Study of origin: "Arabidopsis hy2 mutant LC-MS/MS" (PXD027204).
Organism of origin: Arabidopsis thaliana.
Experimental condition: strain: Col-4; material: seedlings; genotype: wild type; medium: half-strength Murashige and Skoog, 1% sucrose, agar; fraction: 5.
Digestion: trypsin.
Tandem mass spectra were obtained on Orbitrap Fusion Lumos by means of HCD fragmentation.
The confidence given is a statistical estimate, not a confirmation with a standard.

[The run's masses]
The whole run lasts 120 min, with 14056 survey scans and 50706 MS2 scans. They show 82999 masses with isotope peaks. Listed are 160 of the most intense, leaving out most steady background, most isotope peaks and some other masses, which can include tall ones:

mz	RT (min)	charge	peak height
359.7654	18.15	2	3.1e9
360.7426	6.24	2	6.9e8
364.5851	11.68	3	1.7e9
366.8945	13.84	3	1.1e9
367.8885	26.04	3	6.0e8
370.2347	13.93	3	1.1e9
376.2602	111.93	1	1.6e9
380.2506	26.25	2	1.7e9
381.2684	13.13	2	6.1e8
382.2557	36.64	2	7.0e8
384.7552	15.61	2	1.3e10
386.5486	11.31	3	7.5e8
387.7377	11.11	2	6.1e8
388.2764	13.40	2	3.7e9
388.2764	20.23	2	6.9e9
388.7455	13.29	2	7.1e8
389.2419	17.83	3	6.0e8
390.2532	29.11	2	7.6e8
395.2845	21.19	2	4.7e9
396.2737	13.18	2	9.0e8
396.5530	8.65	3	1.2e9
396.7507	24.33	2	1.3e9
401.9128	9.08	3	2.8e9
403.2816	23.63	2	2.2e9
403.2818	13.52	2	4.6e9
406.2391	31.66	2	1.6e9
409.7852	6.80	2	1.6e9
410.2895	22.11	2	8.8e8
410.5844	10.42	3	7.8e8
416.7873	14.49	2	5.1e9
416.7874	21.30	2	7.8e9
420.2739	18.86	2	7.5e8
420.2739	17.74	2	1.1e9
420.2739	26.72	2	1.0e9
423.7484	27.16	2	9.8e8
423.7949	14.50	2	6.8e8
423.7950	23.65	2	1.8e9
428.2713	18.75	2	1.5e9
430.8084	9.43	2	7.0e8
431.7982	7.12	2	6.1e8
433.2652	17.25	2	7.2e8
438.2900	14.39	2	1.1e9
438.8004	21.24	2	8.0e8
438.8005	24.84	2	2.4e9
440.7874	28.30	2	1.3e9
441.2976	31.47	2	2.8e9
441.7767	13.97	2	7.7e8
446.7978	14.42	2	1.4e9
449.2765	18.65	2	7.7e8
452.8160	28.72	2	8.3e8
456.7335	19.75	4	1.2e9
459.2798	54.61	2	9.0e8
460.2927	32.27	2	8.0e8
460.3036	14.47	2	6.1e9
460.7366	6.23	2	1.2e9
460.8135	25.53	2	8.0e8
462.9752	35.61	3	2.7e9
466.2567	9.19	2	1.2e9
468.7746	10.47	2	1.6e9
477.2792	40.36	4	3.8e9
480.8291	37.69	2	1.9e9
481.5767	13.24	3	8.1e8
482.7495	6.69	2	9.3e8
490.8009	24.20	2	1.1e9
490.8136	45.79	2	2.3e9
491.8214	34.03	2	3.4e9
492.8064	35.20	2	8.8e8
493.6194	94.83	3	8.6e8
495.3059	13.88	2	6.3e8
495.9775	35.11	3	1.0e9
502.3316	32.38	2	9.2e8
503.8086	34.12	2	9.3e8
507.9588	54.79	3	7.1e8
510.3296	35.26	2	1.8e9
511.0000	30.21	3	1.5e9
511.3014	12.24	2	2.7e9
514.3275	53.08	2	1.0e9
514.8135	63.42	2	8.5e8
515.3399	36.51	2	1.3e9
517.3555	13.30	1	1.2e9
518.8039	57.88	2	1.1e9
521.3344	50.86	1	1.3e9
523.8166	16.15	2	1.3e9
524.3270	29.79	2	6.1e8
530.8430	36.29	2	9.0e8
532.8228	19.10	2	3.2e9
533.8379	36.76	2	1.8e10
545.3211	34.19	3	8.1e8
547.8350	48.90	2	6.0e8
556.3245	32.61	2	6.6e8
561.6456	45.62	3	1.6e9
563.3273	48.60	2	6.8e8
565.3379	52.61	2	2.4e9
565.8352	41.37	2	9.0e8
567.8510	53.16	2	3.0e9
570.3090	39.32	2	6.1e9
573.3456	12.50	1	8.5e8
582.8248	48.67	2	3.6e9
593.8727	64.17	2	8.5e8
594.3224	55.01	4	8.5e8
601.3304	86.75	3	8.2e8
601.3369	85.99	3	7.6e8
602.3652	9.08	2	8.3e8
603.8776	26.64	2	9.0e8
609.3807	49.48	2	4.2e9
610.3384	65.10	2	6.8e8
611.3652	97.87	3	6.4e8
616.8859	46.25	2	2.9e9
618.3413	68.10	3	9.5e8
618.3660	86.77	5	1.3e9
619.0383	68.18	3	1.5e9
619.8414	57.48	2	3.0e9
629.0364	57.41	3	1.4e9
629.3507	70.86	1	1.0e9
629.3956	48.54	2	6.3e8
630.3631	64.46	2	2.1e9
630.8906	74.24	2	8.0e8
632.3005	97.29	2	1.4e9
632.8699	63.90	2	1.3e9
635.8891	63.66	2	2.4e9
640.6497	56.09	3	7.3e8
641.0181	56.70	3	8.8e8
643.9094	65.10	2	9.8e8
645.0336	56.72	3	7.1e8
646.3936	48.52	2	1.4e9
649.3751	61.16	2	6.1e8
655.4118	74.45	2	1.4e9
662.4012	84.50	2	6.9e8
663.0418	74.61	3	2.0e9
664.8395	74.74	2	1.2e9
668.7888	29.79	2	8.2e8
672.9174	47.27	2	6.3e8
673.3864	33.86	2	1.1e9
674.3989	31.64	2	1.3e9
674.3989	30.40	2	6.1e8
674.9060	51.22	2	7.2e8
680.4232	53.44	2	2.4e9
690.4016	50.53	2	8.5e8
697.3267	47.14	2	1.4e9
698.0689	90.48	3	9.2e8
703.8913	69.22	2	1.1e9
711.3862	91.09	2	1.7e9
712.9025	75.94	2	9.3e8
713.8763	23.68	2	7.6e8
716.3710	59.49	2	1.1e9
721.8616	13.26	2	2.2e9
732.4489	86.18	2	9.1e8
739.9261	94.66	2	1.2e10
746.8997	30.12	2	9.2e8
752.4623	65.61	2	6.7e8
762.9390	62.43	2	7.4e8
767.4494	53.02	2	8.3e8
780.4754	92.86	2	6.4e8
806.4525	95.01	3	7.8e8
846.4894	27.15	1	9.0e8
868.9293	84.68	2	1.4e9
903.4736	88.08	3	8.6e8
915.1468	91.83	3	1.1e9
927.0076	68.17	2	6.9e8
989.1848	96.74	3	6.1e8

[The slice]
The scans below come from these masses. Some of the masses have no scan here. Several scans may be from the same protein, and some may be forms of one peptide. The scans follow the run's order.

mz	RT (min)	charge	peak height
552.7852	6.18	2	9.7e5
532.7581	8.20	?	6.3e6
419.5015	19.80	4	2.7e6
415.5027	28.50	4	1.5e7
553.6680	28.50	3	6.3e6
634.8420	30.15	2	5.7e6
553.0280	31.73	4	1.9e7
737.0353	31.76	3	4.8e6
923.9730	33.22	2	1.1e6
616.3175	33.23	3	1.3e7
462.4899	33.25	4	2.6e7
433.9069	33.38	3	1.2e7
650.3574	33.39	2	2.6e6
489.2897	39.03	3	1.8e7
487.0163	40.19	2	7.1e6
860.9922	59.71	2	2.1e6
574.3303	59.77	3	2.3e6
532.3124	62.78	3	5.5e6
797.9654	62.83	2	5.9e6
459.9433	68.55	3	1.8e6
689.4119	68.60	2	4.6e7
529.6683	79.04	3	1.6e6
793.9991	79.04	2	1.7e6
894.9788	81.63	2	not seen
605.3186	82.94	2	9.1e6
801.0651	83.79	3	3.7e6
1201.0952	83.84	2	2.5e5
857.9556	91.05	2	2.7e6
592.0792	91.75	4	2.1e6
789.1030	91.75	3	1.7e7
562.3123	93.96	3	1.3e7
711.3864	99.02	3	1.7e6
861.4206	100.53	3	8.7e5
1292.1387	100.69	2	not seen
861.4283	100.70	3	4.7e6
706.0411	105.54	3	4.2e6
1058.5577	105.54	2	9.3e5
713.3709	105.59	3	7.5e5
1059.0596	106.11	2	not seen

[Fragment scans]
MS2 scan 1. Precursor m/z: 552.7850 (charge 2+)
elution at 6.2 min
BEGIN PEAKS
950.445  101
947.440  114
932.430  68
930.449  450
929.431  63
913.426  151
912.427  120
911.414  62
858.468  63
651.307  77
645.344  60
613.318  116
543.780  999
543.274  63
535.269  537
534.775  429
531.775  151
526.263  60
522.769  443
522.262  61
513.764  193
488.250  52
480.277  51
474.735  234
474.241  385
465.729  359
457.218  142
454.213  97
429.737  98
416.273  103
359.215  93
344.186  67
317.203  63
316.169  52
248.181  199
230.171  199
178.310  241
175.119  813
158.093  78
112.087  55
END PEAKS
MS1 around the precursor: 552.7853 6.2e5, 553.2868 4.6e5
Matched peaks:
mz,ion
175.119,y1+
316.169,y5++
359.215,b1+
474.241,b2+
344.186,b4++
930.449,b6+
465.729,b6++
158.093,y1-NH3+
613.318,y5-H2O+
913.426,b6-NH3+
457.218,b6-NH3++
543.780,precursor-H2O++
112.087,imm R-NH3
230.171,whole tag
Best candidate: [TMT6plex]-EDGRQDR
Chance of being right: 0.30

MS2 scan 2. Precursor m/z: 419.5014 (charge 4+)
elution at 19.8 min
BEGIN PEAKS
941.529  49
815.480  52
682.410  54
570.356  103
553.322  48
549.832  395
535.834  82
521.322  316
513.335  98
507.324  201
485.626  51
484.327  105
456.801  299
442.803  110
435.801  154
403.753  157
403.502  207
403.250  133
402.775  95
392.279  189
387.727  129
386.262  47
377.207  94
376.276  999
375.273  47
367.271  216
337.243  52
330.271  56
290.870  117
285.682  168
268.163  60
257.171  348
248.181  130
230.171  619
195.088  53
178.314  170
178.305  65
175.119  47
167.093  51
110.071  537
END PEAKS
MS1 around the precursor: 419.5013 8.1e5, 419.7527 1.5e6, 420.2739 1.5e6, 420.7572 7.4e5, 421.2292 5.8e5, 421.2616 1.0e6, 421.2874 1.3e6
Matched peaks:
mz,ion
376.276,y1+
513.335,y2+
257.171,y2++
570.356,y3+
285.682,y3++
377.207,b1+
553.322,b5++
403.502,precursor-CH4SO++++
110.071,imm H
230.171,whole tag
403.753,precursor-CH4SO++++ M+1
Best candidate: [TMT6plex]-M[Oxidation]LK[TMT6plex]EEGHK[TMT6plex]
Chance of being right: 0.99

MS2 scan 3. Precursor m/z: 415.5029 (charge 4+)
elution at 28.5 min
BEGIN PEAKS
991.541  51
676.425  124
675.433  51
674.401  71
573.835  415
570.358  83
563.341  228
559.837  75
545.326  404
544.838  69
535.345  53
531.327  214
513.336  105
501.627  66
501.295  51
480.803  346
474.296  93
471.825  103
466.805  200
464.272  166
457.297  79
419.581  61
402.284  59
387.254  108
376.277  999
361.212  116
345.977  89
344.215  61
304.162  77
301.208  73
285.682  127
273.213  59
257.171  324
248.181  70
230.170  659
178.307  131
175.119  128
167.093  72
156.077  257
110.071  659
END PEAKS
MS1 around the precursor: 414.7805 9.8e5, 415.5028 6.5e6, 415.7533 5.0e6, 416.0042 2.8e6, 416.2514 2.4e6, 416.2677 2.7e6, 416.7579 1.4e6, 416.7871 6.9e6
Against scan 2, this peptide measures about 15.99 Da lighter. Recurring here: that scan's y1+, y2+, y2++, y3+ and y3++. Shifted by that mass, divided by the ion's charge: scan 2's b1+ to 361.212, b5++ to 545.326.
Matched peaks:
mz,ion
376.277,y1+
513.336,y2+
257.171,y2++
570.358,y3+
285.682,y3++
361.212,b1+
474.296,b2+
480.803,b4++
545.326,b5++
573.835,b6++
110.071,imm H
230.170,whole tag
Best candidate: [TMT6plex]-MLK[TMT6plex]EEGHK[TMT6plex]
Chance of being right: 0.99

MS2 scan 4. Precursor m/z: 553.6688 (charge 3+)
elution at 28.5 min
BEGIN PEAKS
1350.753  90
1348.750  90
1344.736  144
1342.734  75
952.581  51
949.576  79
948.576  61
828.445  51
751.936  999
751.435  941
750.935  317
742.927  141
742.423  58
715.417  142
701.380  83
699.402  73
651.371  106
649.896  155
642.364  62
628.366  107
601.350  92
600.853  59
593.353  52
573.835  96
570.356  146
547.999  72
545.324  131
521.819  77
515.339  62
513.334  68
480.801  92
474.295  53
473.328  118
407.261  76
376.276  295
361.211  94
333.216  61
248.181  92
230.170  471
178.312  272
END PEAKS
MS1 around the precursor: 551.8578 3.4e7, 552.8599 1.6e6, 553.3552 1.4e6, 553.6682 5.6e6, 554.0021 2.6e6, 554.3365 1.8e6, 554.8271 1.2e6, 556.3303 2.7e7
Same neutral mass as scan 3, in a different charge state and at about the same time. Recurring here: that scan's b1+, b2+, b4++, b5++, b6++, y1+, y2+ and y3+.
Matched peaks:
mz,ion
376.276,y1+
513.334,y2+
570.356,y3+
699.402,y4+
828.445,y5+
593.353,y6++
649.896,y7++
361.211,b1+
474.295,b2+
480.801,b4++
545.324,b5++
573.835,b6++
642.364,b7++
333.216,a1+
230.170,whole tag
Best candidate: [TMT6plex]-MLK[TMT6plex]EEGHK[TMT6plex]
Chance of being right: 0.99

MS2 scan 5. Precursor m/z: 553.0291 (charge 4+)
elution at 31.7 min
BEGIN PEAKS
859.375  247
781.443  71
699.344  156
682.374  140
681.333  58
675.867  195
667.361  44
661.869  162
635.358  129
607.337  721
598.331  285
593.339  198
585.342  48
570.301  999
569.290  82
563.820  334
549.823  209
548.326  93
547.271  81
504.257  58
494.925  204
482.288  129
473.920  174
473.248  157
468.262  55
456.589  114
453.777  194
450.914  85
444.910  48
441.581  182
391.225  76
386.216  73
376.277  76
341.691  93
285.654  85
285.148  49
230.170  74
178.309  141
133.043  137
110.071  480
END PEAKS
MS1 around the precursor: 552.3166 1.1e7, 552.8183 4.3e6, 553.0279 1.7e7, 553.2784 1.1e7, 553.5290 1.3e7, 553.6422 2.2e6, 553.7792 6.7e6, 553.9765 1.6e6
Matched peaks:
mz,ion
386.216,y4+
473.248,y5+
570.301,y6+
285.654,y6++
699.344,y7+
859.375,y8+
453.777,b4++
482.288,b5++
563.820,b6++
607.337,b7++
675.867,b8++
450.914,b8+++
504.257,b9+++
547.271,b10+++
681.333,y7-H2O+
598.331,b7-H2O++
110.071,imm H
133.043,imm C(cam)
230.170,whole tag
Best candidate: [TMT6plex]-FK[TMT6plex]GDGYSHC[Carbamidomethyl]EPSGPGR
Chance of being right: 0.99

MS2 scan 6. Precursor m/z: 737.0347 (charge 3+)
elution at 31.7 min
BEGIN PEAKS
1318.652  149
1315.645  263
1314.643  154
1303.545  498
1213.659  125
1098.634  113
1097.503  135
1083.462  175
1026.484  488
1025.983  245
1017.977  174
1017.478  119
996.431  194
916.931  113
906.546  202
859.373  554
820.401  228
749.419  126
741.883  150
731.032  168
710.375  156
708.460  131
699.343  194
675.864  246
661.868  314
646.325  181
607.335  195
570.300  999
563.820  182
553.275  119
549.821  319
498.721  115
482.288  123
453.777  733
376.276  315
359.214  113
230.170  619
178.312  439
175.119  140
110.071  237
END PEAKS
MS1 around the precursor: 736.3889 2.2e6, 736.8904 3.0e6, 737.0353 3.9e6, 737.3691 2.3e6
Same neutral mass as scan 5, in a different charge state and at about the same time. Recurring here: scan 5's b4++, b5++, b6++, b7++, b8++, y6+, y7+ and y8+.
Matched peaks:
mz,ion
175.119,y1+
570.300,y6+
699.343,y7+
859.373,y8+
996.431,y9+
498.721,y9++
1083.462,y10+
1303.545,y12+
916.931,y15++
906.546,b4+
453.777,b4++
482.288,b5++
563.820,b6++
1213.659,b7+
607.335,b7++
675.864,b8++
820.401,b10++
553.275,y6-NH3+
731.032,precursor-H2O+++
110.071,imm H
230.170,whole tag
Best candidate: [TMT6plex]-FK[TMT6plex]GDGYSHC[Carbamidomethyl]EPSGPGR
Chance of being right: 0.99

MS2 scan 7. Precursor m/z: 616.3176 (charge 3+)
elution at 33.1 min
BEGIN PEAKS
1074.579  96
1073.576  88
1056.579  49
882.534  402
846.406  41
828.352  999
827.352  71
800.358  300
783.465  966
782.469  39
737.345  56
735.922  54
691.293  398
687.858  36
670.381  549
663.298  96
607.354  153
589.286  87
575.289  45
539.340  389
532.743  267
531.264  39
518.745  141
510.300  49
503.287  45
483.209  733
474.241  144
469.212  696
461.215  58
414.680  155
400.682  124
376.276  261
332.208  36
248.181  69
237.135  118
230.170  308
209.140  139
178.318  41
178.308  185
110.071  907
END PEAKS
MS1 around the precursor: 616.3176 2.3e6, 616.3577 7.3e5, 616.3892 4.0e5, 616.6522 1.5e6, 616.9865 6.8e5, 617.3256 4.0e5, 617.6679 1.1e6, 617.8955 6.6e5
Matched peaks:
mz,ion
376.276,y1+
539.340,y2+
670.381,y3+
783.465,y4+
882.534,y5+
510.300,y6++
474.241,b2+
531.264,b3+
691.293,b4+
828.352,b5+
414.680,b5++
483.209,b6++
532.743,b7++
589.286,b8++
663.298,a4+
800.358,a5+
209.140,int HV-CO
237.135,int HV
110.071,imm H
230.170,whole tag
Best candidate: [TMT6plex]-EDGC[Carbamidomethyl]HHVIMYK[TMT6plex]
Chance of being right: 0.99

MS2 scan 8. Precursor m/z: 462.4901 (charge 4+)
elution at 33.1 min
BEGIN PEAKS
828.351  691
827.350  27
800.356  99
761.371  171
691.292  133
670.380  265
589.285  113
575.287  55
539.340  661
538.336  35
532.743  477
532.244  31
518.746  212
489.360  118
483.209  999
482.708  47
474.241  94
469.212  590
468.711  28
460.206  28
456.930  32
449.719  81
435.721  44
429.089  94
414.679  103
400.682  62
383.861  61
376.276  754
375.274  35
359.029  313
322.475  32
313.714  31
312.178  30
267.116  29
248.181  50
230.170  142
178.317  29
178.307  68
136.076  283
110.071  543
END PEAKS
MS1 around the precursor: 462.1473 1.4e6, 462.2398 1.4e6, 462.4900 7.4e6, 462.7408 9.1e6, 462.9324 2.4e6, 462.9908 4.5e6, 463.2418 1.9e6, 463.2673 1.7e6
Same neutral mass as scan 7, at another charge and at about the same time. Recurring here: scan 7's b5+, b5++, b6++, b7++, b8++, y1+, y2+ and y3+.
Matched peaks:
mz,ion
376.276,y1+
539.340,y2+
670.380,y3+
474.241,b2+
691.292,b4+
828.351,b5+
414.679,b5++
483.209,b6++
322.475,b6+++
532.743,b7++
589.285,b8++
800.356,a5+
110.071,imm H
136.076,imm Y
230.170,whole tag
Best candidate: [TMT6plex]-EDGC[Carbamidomethyl]HHVIMYK[TMT6plex]
Chance of being right: 0.99

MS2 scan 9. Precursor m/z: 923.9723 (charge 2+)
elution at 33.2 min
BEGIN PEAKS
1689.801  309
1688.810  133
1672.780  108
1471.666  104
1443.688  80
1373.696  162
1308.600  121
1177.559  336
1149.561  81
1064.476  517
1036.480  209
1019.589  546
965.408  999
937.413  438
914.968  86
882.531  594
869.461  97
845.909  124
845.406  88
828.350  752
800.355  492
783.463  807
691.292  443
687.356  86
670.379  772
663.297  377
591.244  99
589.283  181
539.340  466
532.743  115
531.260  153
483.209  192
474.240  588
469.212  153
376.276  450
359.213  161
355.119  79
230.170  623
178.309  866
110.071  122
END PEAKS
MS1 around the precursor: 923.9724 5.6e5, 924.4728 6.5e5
The same neutral mass as scan 7, at another charge and at about the same time. Shared peaks include scan 7's b6++, b7++, b8++, y1+, y2+, y3+, y4+ and y5+.
Matched peaks:
mz,ion
376.276,y1+
539.340,y2+
670.379,y3+
783.463,y4+
882.531,y5+
1019.589,y6+
1373.696,y9+
687.356,y9++
359.213,b1+
474.240,b2+
531.260,b3+
691.292,b4+
828.350,b5+
965.408,b6+
483.209,b6++
1064.476,b7+
532.743,b7++
1177.559,b8+
589.283,b8++
1308.600,b9+
1471.666,b10+
663.297,a4+
800.355,a5+
937.413,a6+
1036.480,a7+
1149.561,a8+
914.968,precursor-H2O++
355.119,int GC[Carbamidomethyl]H
110.071,imm H
230.170,whole tag
Best candidate: [TMT6plex]-EDGC[Carbamidomethyl]HHVIMYK[TMT6plex]
Chance of being right: 0.99

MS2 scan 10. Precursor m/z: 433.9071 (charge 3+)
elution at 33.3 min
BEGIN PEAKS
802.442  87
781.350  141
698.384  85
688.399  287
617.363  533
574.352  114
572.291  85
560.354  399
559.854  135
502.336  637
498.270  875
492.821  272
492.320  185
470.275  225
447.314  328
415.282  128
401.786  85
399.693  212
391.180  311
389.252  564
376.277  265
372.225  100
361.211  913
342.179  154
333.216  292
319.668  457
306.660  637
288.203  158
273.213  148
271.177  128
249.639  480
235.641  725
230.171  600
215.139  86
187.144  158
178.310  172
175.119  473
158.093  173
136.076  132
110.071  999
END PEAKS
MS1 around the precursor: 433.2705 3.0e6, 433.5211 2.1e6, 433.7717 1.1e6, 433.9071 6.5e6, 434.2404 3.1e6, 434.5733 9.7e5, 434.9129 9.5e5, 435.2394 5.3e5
Matched peaks:
mz,ion
175.119,y1+
288.203,y2+
389.252,y3+
502.336,y4+
617.363,y5+
688.399,y6+
802.442,y7+
361.211,b1+
498.270,b2+
249.639,b2++
306.660,b3++
342.179,b4++
399.693,b5++
158.093,y1-NH3+
271.177,y2-NH3+
372.225,y3-NH3+
781.350,b5-NH3+
391.180,b5-NH3++
333.216,a1+
470.275,a2+
187.144,int IT-CO
215.139,int IT
110.071,imm H
230.171,whole tag
Best candidate: [TMT6plex]-MHNADITLR
Chance of being right: 0.99

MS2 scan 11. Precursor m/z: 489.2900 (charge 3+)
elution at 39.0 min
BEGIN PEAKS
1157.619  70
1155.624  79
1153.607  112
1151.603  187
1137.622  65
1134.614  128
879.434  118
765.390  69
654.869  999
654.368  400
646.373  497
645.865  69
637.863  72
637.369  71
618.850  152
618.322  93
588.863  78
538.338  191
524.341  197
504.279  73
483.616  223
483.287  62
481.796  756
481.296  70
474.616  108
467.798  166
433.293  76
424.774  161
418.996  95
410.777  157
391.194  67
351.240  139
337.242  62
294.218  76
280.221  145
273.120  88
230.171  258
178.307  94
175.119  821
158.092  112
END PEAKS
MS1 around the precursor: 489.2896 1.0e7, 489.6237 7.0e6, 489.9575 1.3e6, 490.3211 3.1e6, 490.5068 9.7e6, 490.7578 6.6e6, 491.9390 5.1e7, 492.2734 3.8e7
Matched peaks:
mz,ion
175.119,y1+
391.194,y3+
504.279,y4+
618.322,y5+
765.390,y6+
879.434,y7+
294.218,b1++
351.240,b2++
424.774,b3++
481.796,b4++
538.338,b5++
588.863,b6++
646.373,b7++
158.092,y1-NH3+
273.120,y2-NH3+
637.369,b7-H2O++
637.863,b7-NH3++
483.287,precursor-H2O+++
483.616,precursor-NH3+++
230.171,whole tag
Best candidate: [TMT6plex]-K[TMT6plex]NFNITDR
Chance of being right: 0.99

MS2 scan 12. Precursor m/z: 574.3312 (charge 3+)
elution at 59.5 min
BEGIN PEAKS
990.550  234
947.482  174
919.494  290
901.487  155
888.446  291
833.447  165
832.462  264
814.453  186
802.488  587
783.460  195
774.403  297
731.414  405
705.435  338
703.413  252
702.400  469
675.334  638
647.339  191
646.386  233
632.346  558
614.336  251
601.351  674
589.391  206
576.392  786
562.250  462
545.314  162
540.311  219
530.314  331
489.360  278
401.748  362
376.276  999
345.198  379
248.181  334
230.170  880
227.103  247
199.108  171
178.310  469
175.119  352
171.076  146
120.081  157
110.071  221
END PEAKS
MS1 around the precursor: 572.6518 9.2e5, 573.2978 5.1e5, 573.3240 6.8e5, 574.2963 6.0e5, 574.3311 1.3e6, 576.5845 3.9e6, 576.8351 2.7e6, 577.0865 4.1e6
Matched peaks:
mz,ion
376.276,y1+
489.360,y2+
576.392,y3+
705.435,y4+
802.488,y5+
401.748,y5++
345.198,b1+
545.314,b3+
632.346,b4+
731.414,b5+
832.462,b6+
919.494,b7+
614.336,b4-H2O+
814.453,b6-H2O+
901.487,b7-H2O+
199.108,int PE-CO
227.103,int PE
230.170,whole tag
Best candidate: [TMT6plex]-N[Deamidated]SLSVTSPESIK[TMT6plex]
Chance of being right: 0.99

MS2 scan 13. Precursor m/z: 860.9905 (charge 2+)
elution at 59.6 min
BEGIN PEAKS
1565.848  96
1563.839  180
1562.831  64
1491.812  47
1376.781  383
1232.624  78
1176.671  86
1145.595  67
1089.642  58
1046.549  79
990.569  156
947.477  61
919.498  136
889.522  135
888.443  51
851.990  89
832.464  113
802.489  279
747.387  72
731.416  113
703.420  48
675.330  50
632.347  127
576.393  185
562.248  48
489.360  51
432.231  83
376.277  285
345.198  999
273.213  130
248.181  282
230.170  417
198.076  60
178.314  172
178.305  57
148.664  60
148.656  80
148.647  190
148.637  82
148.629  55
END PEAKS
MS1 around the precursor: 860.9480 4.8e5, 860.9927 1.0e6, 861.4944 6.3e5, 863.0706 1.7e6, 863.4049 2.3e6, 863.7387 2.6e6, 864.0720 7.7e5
Same neutral mass as scan 12, at another charge and at about the same time. Shared peaks include that scan's b4+, b5+, b6+, b7+, y1+, y2+, y3+ and y5+.
Matched peaks:
mz,ion
376.277,y1+
489.360,y2+
576.393,y3+
802.489,y5+
889.522,y6+
990.569,y7+
1089.642,y8+
1176.671,y9+
1376.781,y11+
345.198,b1+
432.231,b2+
632.347,b4+
731.416,b5+
832.464,b6+
919.498,b7+
1145.595,b9+
1232.624,b10+
703.420,a5+
851.990,precursor-H2O++
230.170,whole tag
Best candidate: [TMT6plex]-N[Deamidated]SLSVTSPESIK[TMT6plex]
Chance of being right: 0.99

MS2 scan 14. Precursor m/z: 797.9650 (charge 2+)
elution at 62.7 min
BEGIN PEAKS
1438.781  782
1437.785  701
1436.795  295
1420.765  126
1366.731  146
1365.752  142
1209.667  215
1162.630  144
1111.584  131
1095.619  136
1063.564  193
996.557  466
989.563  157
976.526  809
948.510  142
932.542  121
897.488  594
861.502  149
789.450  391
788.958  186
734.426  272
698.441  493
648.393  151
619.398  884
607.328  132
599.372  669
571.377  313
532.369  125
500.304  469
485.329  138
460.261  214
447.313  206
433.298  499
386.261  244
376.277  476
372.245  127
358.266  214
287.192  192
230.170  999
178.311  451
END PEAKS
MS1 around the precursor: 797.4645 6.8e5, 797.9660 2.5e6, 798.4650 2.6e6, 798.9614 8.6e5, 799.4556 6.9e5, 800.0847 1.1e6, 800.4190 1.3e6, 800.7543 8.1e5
Matched peaks:
mz,ion
376.277,y1+
433.298,y2+
532.369,y3+
619.398,y4+
734.426,y5+
897.488,y6+
996.557,y7+
1095.619,y8+
1209.667,y9+
287.192,b1+
386.261,b2+
500.304,b3+
599.372,b4+
698.441,b5+
861.502,b6+
976.526,b7+
1063.564,b8+
1162.630,b9+
358.266,a2+
571.377,a4+
788.958,precursor-H2O++
789.450,precursor-NH3++
230.170,whole tag
Best candidate: [TMT6plex]-GVNVVYDSVGK[TMT6plex]
Chance of being right: 0.99

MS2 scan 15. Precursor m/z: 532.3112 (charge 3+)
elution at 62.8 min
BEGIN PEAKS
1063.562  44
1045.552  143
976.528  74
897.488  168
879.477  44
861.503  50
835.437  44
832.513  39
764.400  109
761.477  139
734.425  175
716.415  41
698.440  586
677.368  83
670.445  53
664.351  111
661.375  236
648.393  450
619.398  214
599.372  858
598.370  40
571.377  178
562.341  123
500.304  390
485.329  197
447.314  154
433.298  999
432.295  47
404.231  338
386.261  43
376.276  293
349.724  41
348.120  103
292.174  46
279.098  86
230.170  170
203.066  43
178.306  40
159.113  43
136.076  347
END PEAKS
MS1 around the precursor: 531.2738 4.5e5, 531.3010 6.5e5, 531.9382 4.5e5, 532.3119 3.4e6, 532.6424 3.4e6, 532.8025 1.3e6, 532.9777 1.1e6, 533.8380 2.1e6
Same neutral mass as scan 14, at another charge and at about the same time. Shared peaks include scan 14's b6+, b7+, b8+, y1+, y2+, y4+, y5+ and y6+.
Matched peaks:
mz,ion
376.276,y1+
433.298,y2+
619.398,y4+
734.425,y5+
897.488,y6+
386.261,b2+
500.304,b3+
599.372,b4+
698.440,b5+
861.503,b6+
976.528,b7+
1063.562,b8+
716.415,y5-H2O+
879.477,y6-H2O+
1045.552,b8-H2O+
571.377,a4+
670.445,a5+
203.066,int DS
279.098,int YD
136.076,imm Y
230.170,whole tag
Best candidate: [TMT6plex]-GVNVVYDSVGK[TMT6plex]
Chance of being right: 0.99

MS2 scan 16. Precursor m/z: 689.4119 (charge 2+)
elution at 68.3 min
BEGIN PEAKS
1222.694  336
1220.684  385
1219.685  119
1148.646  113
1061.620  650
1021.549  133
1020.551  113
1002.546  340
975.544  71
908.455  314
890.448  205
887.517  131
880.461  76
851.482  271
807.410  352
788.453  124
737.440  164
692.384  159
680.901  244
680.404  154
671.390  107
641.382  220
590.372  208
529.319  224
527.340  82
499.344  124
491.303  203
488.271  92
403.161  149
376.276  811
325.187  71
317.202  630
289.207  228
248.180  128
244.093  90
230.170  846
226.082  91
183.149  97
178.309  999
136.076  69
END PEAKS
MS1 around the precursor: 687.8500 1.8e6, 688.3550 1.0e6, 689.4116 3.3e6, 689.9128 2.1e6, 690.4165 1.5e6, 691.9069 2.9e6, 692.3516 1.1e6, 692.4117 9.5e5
Matched peaks:
mz,ion
376.276,y1+
491.303,y2+
590.372,y3+
737.440,y4+
851.482,y5+
1061.620,y7+
317.202,b1+
527.340,b3+
641.382,b4+
788.453,b5+
887.517,b6+
1002.546,b7+
289.207,a1+
499.344,a3+
680.404,precursor-H2O++
680.901,precursor-NH3++
325.187,int PIN
230.170,whole tag
Best candidate: [TMT6plex]-SPINFVDK[TMT6plex]
Chance of being right: 0.99

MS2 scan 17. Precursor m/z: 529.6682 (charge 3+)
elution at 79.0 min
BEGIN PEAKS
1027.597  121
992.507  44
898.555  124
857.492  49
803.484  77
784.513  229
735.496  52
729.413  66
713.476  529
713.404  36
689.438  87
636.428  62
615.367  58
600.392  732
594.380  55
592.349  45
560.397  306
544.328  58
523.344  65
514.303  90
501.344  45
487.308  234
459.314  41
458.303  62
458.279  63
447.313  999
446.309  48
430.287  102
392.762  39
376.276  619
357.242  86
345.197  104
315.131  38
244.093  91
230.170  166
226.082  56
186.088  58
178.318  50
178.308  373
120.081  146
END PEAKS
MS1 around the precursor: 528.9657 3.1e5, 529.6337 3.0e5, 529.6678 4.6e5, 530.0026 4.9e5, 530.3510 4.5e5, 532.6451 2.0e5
Matched peaks:
mz,ion
376.276,y1+
447.313,y2+
560.397,y3+
689.438,y4+
803.484,y5+
487.308,b3+
600.392,b4+
713.476,b5+
784.513,b6+
898.555,b7+
1027.597,b8+
430.287,y2-NH3+
857.492,y6-NH3+
459.314,a3+
186.088,int AN
226.082,int NE-H2O
244.093,int NE
315.131,int ANE
230.170,whole tag
Best candidate: [TMT6plex]-TGVLLANELAK[TMT6plex]
Chance of being right: 0.99
Likely interfering peptide: [TMT6plex]-LSNANFDFAK[TMT6plex], 3+, precursor 528.97. Ions: b3+ 544.328, y3+ 594.380, b4+ 615.367, b5+ 729.413

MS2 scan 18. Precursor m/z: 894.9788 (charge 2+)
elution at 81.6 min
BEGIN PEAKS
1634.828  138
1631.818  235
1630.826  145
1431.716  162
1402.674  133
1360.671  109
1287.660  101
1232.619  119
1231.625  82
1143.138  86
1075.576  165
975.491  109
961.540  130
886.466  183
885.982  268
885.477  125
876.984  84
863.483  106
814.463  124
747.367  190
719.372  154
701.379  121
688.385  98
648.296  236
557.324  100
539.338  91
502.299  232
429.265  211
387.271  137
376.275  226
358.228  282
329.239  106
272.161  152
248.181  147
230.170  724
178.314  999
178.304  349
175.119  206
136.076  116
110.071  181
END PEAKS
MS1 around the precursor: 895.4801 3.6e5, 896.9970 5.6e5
Matched peaks:
mz,ion
175.119,y1+
387.271,y3+
502.299,y4+
975.491,y8+
1232.619,y11+
1360.671,y12+
1431.716,y13+
358.228,b1+
429.265,b2+
557.324,b3+
701.379,b5+
814.463,b6+
961.540,b7+
1075.576,b8+
1287.660,b10+
1402.674,b11+
885.982,precursor-H2O++
886.466,precursor-NH3++
230.170,whole tag
Best candidate: [TMT6plex]-QAQGSLFNPDDVLR
Chance of being right: 0.99

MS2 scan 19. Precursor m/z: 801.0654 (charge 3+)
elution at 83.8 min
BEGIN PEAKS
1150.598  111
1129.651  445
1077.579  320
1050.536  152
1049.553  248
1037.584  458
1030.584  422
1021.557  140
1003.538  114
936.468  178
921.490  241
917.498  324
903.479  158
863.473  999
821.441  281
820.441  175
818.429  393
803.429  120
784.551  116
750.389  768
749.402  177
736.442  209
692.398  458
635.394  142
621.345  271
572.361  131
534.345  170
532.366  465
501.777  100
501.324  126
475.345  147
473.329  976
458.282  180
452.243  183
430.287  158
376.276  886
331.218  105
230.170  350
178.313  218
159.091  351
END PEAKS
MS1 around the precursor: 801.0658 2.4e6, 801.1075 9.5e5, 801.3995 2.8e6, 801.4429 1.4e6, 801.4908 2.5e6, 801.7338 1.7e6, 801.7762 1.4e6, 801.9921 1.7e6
Matched peaks:
mz,ion
376.276,y1+
475.345,y2+
532.366,y3+
692.398,y4+
821.441,y5+
936.468,y6+
458.282,b2+
621.345,b3+
750.389,b4+
863.473,b5+
1049.553,b6+
1150.598,b7+
803.429,y5-H2O+
430.287,a2+
1021.557,a6+
159.091,imm W
230.170,whole tag
Best candidate: [TMT6plex]-VEYELWTNSNDEC[Carbamidomethyl]GVK[TMT6plex]
Chance of being right: 0.99
Likely interfering peptide: [TMT6plex]-TVAAMDVLVPK[TMT6plex], 2+, precursor 801.49. Ions: y2+ 473.329, b3+ 501.324, b4+ 572.361, y5+ 784.551, b6+ 818.429, b7+ 917.498, b8+ 1030.584, b9+ 1129.651

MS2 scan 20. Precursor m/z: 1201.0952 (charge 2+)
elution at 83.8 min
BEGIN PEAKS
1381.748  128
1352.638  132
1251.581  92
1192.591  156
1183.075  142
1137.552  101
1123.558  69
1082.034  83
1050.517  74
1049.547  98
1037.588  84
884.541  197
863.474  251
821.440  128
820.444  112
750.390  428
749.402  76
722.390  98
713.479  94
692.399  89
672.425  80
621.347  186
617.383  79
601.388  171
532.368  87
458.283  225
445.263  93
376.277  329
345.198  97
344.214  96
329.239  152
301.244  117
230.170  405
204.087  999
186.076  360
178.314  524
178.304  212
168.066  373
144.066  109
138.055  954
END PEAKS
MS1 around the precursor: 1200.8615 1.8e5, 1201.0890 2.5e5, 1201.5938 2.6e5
The same neutral mass as scan 19, at another charge and at about the same time. The peaks in common include that scan's b3+, b4+, b5+, b6+, y1+, y3+, y4+ and y5+.
Matched peaks:
mz,ion
376.277,y1+
532.368,y3+
692.399,y4+
821.440,y5+
1050.517,y7+
1137.552,y8+
1251.581,y9+
1352.638,y10+
329.239,b1+
458.283,b2+
621.347,b3+
750.390,b4+
863.474,b5+
1049.547,b6+
301.244,a1+
722.390,a4+
1192.591,precursor-NH3++
230.170,whole tag
Best candidate: [TMT6plex]-VEYELWTNSNDEC[Carbamidomethyl]GVK[TMT6plex]
Chance of being right: 0.99

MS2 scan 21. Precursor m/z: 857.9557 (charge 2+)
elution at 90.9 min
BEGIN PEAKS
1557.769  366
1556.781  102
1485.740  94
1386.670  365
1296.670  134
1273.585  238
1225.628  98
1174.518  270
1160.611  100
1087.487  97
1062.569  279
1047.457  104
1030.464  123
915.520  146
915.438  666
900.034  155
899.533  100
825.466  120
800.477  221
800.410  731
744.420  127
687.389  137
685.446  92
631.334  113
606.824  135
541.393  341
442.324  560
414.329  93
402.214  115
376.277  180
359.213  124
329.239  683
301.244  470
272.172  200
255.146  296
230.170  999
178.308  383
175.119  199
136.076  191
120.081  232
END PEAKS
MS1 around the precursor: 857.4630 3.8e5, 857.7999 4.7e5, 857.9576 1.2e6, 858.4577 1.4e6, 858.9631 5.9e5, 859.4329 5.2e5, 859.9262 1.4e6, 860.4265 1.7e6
Matched peaks:
mz,ion
175.119,y1+
272.172,y2+
800.410,y6+
915.438,y7+
1030.464,y8+
1087.487,y9+
1174.518,y10+
1273.585,y11+
1386.670,y12+
329.239,b1+
442.324,b2+
541.393,b3+
685.446,b5+
800.477,b6+
1062.569,b8+
1225.628,b9+
1296.670,b10+
255.146,y2-NH3+
402.214,y3-NH3+
301.244,a1+
414.329,a2+
120.081,imm F
136.076,imm Y
230.170,whole tag
Best candidate: [TMT6plex]-VLVSGN[Deamidated]DFYAFPR
Chance of being right: 0.99

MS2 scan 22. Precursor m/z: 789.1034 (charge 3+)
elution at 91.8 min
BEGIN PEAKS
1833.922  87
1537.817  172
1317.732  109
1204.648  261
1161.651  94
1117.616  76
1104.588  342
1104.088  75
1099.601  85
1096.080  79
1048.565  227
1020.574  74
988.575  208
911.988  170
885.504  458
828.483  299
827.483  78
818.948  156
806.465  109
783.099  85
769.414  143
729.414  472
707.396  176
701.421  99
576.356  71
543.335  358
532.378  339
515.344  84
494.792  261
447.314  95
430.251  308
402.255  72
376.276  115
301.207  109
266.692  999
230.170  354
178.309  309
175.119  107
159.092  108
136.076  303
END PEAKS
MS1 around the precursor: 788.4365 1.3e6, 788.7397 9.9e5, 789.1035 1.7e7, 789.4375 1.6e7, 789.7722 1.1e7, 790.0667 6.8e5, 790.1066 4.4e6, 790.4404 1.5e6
Matched peaks:
mz,ion
175.119,y1+
532.378,y2+
266.692,y2++
988.575,y7+
494.792,y7++
1117.616,y8+
1204.648,y9+
1317.732,y10+
1537.817,y12+
769.414,y12++
818.948,y13++
911.988,y14++
301.207,b1+
430.251,b2+
543.335,b3+
729.414,b4+
828.483,b5+
885.504,b6+
1048.565,b7+
1161.651,b8+
1833.922,b15+
1099.601,y8-H2O+
402.255,a2+
515.344,a3+
701.421,a4+
1020.574,a7+
783.099,precursor-H2O+++
136.076,imm Y
159.092,imm W
230.170,whole tag
Best candidate: [TMT6plex]-AELWVGYISEGGNIDK[TMT6plex]R
Chance of being right: 0.99
Likely interfering peptide: [TMT6plex]-LSPSVNTNGPYSLVMEAK[TMT6plex], 3+, precursor 789.10. Ions: y1+ 376.276, y2+ 447.314, y3+ 576.356, y4+ 707.396, y5+ 806.465, b6+ 827.483

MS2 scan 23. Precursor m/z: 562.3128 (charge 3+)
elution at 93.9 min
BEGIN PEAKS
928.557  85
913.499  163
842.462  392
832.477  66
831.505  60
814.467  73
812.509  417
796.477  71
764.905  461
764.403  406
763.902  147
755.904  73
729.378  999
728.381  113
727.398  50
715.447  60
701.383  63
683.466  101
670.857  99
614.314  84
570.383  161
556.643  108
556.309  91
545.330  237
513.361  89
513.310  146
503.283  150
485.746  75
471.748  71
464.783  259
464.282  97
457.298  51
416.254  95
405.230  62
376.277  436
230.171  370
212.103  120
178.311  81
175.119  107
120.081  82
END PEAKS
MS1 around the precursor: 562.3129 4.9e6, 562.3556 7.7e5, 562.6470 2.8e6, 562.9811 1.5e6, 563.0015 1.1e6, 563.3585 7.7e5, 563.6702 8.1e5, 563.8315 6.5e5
Matched peaks: none made
Best candidate: unknown

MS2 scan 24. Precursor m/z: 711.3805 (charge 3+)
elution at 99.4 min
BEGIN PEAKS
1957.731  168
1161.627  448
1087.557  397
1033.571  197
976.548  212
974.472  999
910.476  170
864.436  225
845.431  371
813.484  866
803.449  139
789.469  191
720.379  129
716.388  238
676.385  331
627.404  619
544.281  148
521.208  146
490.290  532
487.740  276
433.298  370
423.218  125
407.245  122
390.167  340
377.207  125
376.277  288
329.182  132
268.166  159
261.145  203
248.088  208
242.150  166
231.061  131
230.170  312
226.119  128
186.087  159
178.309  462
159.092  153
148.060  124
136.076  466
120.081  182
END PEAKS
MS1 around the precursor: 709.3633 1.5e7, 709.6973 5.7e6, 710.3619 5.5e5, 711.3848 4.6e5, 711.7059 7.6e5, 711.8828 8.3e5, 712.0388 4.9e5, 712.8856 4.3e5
Matched peaks:
mz,ion
248.088,y2+
377.207,b1+
490.290,b2+
716.388,b4+
845.431,b5+
974.472,b6+
1087.557,b7+
231.061,y2-NH3+
910.476,b6-CH4SO+
329.182,int SLQ
230.170,whole tag
Best candidate: [TMT6plex]-M[Oxidation]IPEEELLSLQLATAND
Chance of being right: 0.65
Also possible: [TMT6plex]-M[Oxidation]IPEEELLLSQLATAND 0.15

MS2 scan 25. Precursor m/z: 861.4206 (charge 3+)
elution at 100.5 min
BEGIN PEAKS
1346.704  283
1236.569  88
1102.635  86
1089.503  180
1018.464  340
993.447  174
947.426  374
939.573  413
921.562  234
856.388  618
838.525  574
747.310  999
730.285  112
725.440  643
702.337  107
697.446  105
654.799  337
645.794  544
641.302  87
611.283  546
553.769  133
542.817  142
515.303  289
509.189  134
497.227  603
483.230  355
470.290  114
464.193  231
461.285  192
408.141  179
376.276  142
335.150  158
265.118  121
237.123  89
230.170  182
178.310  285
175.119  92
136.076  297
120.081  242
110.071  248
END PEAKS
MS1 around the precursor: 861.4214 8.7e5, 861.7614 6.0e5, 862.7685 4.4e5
Matched peaks:
mz,ion
175.119,y1+
335.150,y2+
464.193,y3+
747.310,y6+
947.426,y8+
1018.464,y9+
1089.503,y10+
1236.569,y11+
515.303,b3+
725.440,b5+
838.525,b6+
939.573,b7+
1102.635,b8+
1346.704,b10+
730.285,y6-NH3+
921.562,b7-H2O+
697.446,a5+
237.123,int TY-CO
265.118,int TY
408.141,int YED
509.189,int TYED
120.081,imm F
136.076,imm Y
230.170,whole tag
Best candidate: [TMT6plex]-VGEPILTYEDFAASLPADEC[Carbamidomethyl]R
Chance of being right: 0.90

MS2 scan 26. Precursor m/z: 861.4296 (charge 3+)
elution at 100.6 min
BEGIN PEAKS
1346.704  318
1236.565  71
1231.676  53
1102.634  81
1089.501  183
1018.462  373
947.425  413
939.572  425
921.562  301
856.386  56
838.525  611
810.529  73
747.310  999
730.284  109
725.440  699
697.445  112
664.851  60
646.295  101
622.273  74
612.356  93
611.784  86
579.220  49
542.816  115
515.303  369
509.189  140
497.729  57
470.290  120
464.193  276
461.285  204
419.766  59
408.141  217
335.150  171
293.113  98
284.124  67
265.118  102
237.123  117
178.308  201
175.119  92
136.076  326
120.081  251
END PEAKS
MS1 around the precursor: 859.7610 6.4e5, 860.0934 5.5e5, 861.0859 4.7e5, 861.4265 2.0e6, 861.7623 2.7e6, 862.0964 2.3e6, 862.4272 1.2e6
Same precursor as scan 25 and at about the same time. The peaks in common include that scan's y1+, y2+, y3+, y6+, y8+, y9+, y10+ and y11+.
Matched peaks:
mz,ion
175.119,y1+
335.150,y2+
464.193,y3+
579.220,y4+
747.310,y6+
947.425,y8+
1018.462,y9+
1089.501,y10+
1236.565,y11+
515.303,b3+
612.356,b4+
725.440,b5+
838.525,b6+
939.572,b7+
1102.634,b8+
1231.676,b9+
1346.704,b10+
730.284,y6-NH3+
921.562,b7-H2O+
697.445,a5+
810.529,a6+
237.123,int TY-CO
265.118,int TY
284.124,int GEP
293.113,int YE
408.141,int YED
509.189,int TYED
120.081,imm F
136.076,imm Y
Best candidate: [TMT6plex]-VGEPILTYEDFAASLPADEC[Carbamidomethyl]R
Chance of being right: 0.99

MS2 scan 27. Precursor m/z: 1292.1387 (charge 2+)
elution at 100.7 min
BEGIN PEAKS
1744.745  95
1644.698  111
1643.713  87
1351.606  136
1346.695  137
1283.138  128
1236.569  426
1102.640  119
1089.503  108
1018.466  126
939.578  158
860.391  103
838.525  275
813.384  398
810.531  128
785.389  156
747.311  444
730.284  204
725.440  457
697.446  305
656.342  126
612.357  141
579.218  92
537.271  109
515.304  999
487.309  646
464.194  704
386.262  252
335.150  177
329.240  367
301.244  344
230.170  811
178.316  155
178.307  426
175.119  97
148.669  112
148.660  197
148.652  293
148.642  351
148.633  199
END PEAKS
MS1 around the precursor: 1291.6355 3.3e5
Matched peaks:
mz,ion
175.119,y1+
335.150,y2+
464.194,y3+
579.218,y4+
747.311,y6+
860.391,y7+
1018.466,y9+
1089.503,y10+
1236.569,y11+
1351.606,y12+
1643.713,y14+
1744.745,y15+
329.240,b1+
386.262,b2+
515.304,b3+
612.357,b4+
725.440,b5+
838.525,b6+
939.578,b7+
1102.640,b8+
1346.695,b10+
730.284,y6-NH3+
301.244,a1+
487.309,a3+
697.446,a5+
810.531,a6+
230.170,whole tag
Best candidate: [TMT6plex]-VGEPILTYEDFAASLPADEC[Carbamidomethyl]R with an M+1 precursor
Chance of being right: 0.99

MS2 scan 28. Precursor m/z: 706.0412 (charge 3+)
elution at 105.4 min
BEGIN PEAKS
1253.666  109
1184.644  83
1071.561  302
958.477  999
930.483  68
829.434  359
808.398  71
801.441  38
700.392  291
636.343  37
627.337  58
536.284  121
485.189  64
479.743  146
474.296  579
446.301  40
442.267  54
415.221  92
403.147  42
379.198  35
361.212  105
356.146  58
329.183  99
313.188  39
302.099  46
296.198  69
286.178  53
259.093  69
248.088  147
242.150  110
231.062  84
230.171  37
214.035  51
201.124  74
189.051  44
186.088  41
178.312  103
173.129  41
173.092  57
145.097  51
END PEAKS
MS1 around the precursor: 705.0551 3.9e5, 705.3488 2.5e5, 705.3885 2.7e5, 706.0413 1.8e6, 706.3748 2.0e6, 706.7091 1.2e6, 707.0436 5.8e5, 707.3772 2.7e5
Matched peaks:
mz,ion
248.088,y2+
361.212,b1+
474.296,b2+
700.392,b4+
829.434,b5+
958.477,b6+
1071.561,b7+
1184.644,b8+
231.062,y2-NH3+
302.099,y3-NH3+
403.147,y4-NH3+
1253.666,b9-H2O+
446.301,a2+
801.441,a5+
930.483,a6+
145.097,int AT-CO
173.092,int AT
173.129,int LS-CO
186.088,int AN
201.124,int LS
242.150,int LQ
259.093,int EE
286.178,int LAT
313.188,int QLA
329.183,int SLQ
356.146,int PEE
442.267,int LSLQ
485.189,int PEEE
230.171,whole tag
Best candidate: [TMT6plex]-MIPEEELLSLQLATAND
Chance of being right: 0.99

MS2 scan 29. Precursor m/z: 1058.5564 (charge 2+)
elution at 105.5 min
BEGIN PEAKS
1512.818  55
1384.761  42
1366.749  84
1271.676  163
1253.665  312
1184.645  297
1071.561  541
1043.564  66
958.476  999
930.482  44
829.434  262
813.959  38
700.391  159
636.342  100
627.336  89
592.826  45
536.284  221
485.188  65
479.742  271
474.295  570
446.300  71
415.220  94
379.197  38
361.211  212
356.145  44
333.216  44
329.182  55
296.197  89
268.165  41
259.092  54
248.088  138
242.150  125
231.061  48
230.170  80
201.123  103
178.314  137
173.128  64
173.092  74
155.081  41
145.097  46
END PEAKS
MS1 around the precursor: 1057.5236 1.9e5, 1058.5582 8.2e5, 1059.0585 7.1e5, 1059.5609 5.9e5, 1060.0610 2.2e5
Same neutral mass as scan 28, at another charge and at about the same time. Recurring here: scan 28's b1+, b2+, b4+, b5+, b6+, b7+, b8+ and y2+.
Matched peaks:
mz,ion
248.088,y2+
361.211,b1+
474.295,b2+
700.391,b4+
829.434,b5+
958.476,b6+
1071.561,b7+
1184.645,b8+
1271.676,b9+
1384.761,b10+
1512.818,b11+
231.061,y2-NH3+
1253.665,b9-H2O+
1366.749,b10-H2O+
333.216,a1+
446.300,a2+
930.482,a6+
1043.564,a7+
145.097,int AT-CO
155.081,int AT-H2O
173.092,int AT
173.128,int LS-CO
201.123,int LS
242.150,int LQ
259.092,int EE
329.182,int SLQ
356.145,int PEE
485.188,int PEEE
230.170,whole tag
Best candidate: [TMT6plex]-MIPEEELLSLQLATAND
Chance of being right: 0.99

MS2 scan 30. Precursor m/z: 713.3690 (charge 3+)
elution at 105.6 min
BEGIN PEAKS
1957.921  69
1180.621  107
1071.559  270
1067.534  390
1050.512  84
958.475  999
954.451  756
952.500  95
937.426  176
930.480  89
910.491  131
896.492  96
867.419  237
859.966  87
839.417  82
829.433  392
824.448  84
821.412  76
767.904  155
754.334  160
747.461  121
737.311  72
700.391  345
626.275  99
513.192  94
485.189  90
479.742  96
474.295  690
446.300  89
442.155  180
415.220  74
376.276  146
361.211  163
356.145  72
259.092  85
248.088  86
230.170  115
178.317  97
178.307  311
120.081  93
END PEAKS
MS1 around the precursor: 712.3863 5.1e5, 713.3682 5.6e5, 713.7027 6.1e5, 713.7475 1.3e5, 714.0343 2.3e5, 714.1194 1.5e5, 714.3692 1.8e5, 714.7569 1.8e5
Compared with scan 28, the neutral mass is about 21.98 Da heavier. The peaks in common include scan 28's b1+, b2+, b4+, b5+, b6+ and b7+.
Matched peaks:
mz,ion
442.155,y4+
513.192,y5+
626.275,y6+
754.334,y7+
867.419,y8+
954.451,y9+
1067.534,y10+
1180.621,y11+
361.211,b1+
474.295,b2+
700.391,b4+
829.433,b5+
958.475,b6+
1071.559,b7+
737.311,y7-NH3+
937.426,y9-NH3+
1050.512,y10-NH3+
446.300,a2+
930.480,a6+
259.092,int EE
356.145,int PEE
485.189,int PEEE
230.170,whole tag
Best candidate: [TMT6plex]-MIPEEELLSLQLATAND and a sodium ion in place of a proton (+21.982 Da), position not fixed by the fragments
Chance of being right: 0.90

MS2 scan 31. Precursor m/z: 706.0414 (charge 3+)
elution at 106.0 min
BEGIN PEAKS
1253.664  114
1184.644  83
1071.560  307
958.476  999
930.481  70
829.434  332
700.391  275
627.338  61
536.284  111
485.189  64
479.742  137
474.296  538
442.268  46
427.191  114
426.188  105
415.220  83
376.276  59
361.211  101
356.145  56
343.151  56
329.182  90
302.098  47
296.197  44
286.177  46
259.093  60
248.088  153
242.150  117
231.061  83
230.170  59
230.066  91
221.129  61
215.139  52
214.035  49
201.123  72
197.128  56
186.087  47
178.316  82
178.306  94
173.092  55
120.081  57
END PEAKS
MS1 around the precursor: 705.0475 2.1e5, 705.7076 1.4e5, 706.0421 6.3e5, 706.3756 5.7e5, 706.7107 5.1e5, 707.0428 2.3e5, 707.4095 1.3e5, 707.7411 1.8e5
The same precursor as scan 28. The peaks in common include that scan's b1+, b2+, b4+, b5+, b6+, b7+, b8+ and y2+.
Matched peaks:
mz,ion
248.088,y2+
361.211,b1+
474.296,b2+
700.391,b4+
829.434,b5+
958.476,b6+
1071.560,b7+
1184.644,b8+
231.061,y2-NH3+
302.098,y3-NH3+
1253.664,b9-H2O+
930.481,a6+
173.092,int AT
186.087,int AN
201.123,int LS
242.150,int LQ
259.093,int EE
286.177,int LAT
329.182,int SLQ
356.145,int PEE
442.268,int LSLQ
485.189,int PEEE
230.170,whole tag
Best candidate: [TMT6plex]-MIPEEELLSLQLATAND
Chance of being right: 0.99

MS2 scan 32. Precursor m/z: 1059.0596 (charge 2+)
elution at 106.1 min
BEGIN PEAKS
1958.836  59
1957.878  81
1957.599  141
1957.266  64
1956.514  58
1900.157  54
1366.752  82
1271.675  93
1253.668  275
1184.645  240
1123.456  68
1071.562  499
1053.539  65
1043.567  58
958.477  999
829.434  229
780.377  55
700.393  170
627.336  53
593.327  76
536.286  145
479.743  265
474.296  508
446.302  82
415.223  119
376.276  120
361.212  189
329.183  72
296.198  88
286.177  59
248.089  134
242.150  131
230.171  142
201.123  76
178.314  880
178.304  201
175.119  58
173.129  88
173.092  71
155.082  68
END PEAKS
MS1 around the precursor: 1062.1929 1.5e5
Matched peaks:
mz,ion
248.089,y2+
361.212,b1+
474.296,b2+
700.393,b4+
829.434,b5+
958.477,b6+
1071.562,b7+
1184.645,b8+
1271.675,b9+
1253.668,b9-H2O+
1366.752,b10-H2O+
446.302,a2+
1043.567,a7+
155.082,int AT-H2O
173.092,int AT
173.129,int LS-CO
201.123,int LS
242.150,int LQ
286.177,int LAT
329.183,int SLQ
230.171,whole tag
Best candidate: [TMT6plex]-MIPEEELLSLQLATAND with an M+1 precursor
Chance of being right: 0.99

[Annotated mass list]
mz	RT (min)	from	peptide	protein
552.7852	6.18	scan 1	[TMT6plex]-EDGRQDR (only a guess)	MAB16.20, if the peptide is right
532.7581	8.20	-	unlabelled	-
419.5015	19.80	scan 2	[TMT6plex]-M[Oxidation]LK[TMT6plex]EEGHK[TMT6plex]	MAB16.20
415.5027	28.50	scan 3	[TMT6plex]-MLK[TMT6plex]EEGHK[TMT6plex]	MAB16.20
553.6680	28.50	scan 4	[TMT6plex]-MLK[TMT6plex]EEGHK[TMT6plex]	MAB16.20
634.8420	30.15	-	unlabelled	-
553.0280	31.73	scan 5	[TMT6plex]-FK[TMT6plex]GDGYSHC[Carbamidomethyl]EPSGPGR	VSR3 (or a close relative)
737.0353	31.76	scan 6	[TMT6plex]-FK[TMT6plex]GDGYSHC[Carbamidomethyl]EPSGPGR	VSR3 (or a close relative)
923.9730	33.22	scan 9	[TMT6plex]-EDGC[Carbamidomethyl]HHVIMYK[TMT6plex]	Probable quinone oxidoreductase (A0A5S9YGR8)
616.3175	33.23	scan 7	[TMT6plex]-EDGC[Carbamidomethyl]HHVIMYK[TMT6plex]	Probable quinone oxidoreductase (A0A5S9YGR8)
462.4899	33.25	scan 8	[TMT6plex]-EDGC[Carbamidomethyl]HHVIMYK[TMT6plex]	Probable quinone oxidoreductase (A0A5S9YGR8)
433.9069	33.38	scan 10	[TMT6plex]-MHNADITLR	DRG3
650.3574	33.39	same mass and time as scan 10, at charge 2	[TMT6plex]-MHNADITLR	DRG3
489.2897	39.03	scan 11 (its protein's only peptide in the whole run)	[TMT6plex]-K[TMT6plex]NFNITDR	alpha-mannosidase (A0A7G2EPI2) (rests on one peptide)
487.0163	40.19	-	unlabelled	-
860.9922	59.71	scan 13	[TMT6plex]-N[Deamidated]SLSVTSPESIK[TMT6plex]	VSR3 (or a close relative)
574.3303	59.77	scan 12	[TMT6plex]-N[Deamidated]SLSVTSPESIK[TMT6plex]	VSR3 (or a close relative)
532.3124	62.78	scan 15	[TMT6plex]-GVNVVYDSVGK[TMT6plex]	Probable quinone oxidoreductase (A0A5S9YGR8)
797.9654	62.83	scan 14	[TMT6plex]-GVNVVYDSVGK[TMT6plex]	Probable quinone oxidoreductase (A0A5S9YGR8)
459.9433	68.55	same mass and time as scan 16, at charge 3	[TMT6plex]-SPINFVDK[TMT6plex]	MAB16.20
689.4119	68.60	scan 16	[TMT6plex]-SPINFVDK[TMT6plex]	MAB16.20
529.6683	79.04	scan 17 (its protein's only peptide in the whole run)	[TMT6plex]-TGVLLANELAK[TMT6plex]	Translation initiation factor eIF2B subunit alpha (A0A1P8AT59) (rests on one peptide)
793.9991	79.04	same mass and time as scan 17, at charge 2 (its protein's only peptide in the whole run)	[TMT6plex]-TGVLLANELAK[TMT6plex]	Translation initiation factor eIF2B subunit alpha (A0A1P8AT59) (rests on one peptide)
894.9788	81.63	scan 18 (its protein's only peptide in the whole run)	[TMT6plex]-QAQGSLFNPDDVLR	F1C9.29 (rests on one peptide)
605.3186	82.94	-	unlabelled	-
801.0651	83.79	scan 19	[TMT6plex]-VEYELWTNSNDEC[Carbamidomethyl]GVK[TMT6plex]	VSR3 (or a close relative)
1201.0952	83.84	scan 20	[TMT6plex]-VEYELWTNSNDEC[Carbamidomethyl]GVK[TMT6plex]	VSR3 (or a close relative)
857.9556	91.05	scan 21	[TMT6plex]-VLVSGN[Deamidated]DFYAFPR	MAB16.20
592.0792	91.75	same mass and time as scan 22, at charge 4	[TMT6plex]-AELWVGYISEGGNIDK[TMT6plex]R	MAB16.20
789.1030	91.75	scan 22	[TMT6plex]-AELWVGYISEGGNIDK[TMT6plex]R	MAB16.20
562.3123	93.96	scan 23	unlabelled	-
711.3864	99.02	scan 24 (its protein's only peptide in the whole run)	[TMT6plex]-M[Oxidation]IPEEELLSLQLATAND (uncertain)	FDC1, if the peptide is right (rests on one peptide)
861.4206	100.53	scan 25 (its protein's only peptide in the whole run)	[TMT6plex]-VGEPILTYEDFAASLPADEC[Carbamidomethyl]R	ADF4 (rests on one peptide)
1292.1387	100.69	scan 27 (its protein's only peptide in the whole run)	[TMT6plex]-VGEPILTYEDFAASLPADEC[Carbamidomethyl]R with an M+1 precursor	ADF4 (rests on one peptide)
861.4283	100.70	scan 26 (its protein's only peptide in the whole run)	[TMT6plex]-VGEPILTYEDFAASLPADEC[Carbamidomethyl]R	ADF4 (rests on one peptide)
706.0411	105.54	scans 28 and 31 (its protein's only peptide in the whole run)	[TMT6plex]-MIPEEELLSLQLATAND	FDC1 (rests on one peptide)
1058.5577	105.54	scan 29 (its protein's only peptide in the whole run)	[TMT6plex]-MIPEEELLSLQLATAND	FDC1 (rests on one peptide)
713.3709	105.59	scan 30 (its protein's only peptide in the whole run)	[TMT6plex]-MIPEEELLSLQLATAND plus a sodium ion in place of a proton (+21.982 Da), site not determined	FDC1 (rests on one peptide)
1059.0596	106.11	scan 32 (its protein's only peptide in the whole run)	[TMT6plex]-MIPEEELLSLQLATAND with an M+1 precursor	FDC1 (rests on one peptide)

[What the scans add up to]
- Scans 2, 3, 4, 16, 21 and 22: 4 peptides of Alpha/beta-Hydrolases superfamily protein (MAB16.20, F4K2Y3). These scans cover residues 235-247, 270-286, 609-616 and 636-643 of its 730 residues. Scan 1 may belong here too.
- Scans 5, 6, 12, 13, 19 and 20: 3 peptides of Vacuolar-sorting receptor 3 (VSR3, O80977). These scans cover residues 31-42, 191-206 and 457-472 of its 628 residues. Each could also come from a close relative.
- Scans 7, 8, 9, 14 and 15: 2 peptides of Probable quinone oxidoreductase (At5g61510, A0A5S9YGR8). These scans cover residues 265-275 and 291-301 of its 406 residues.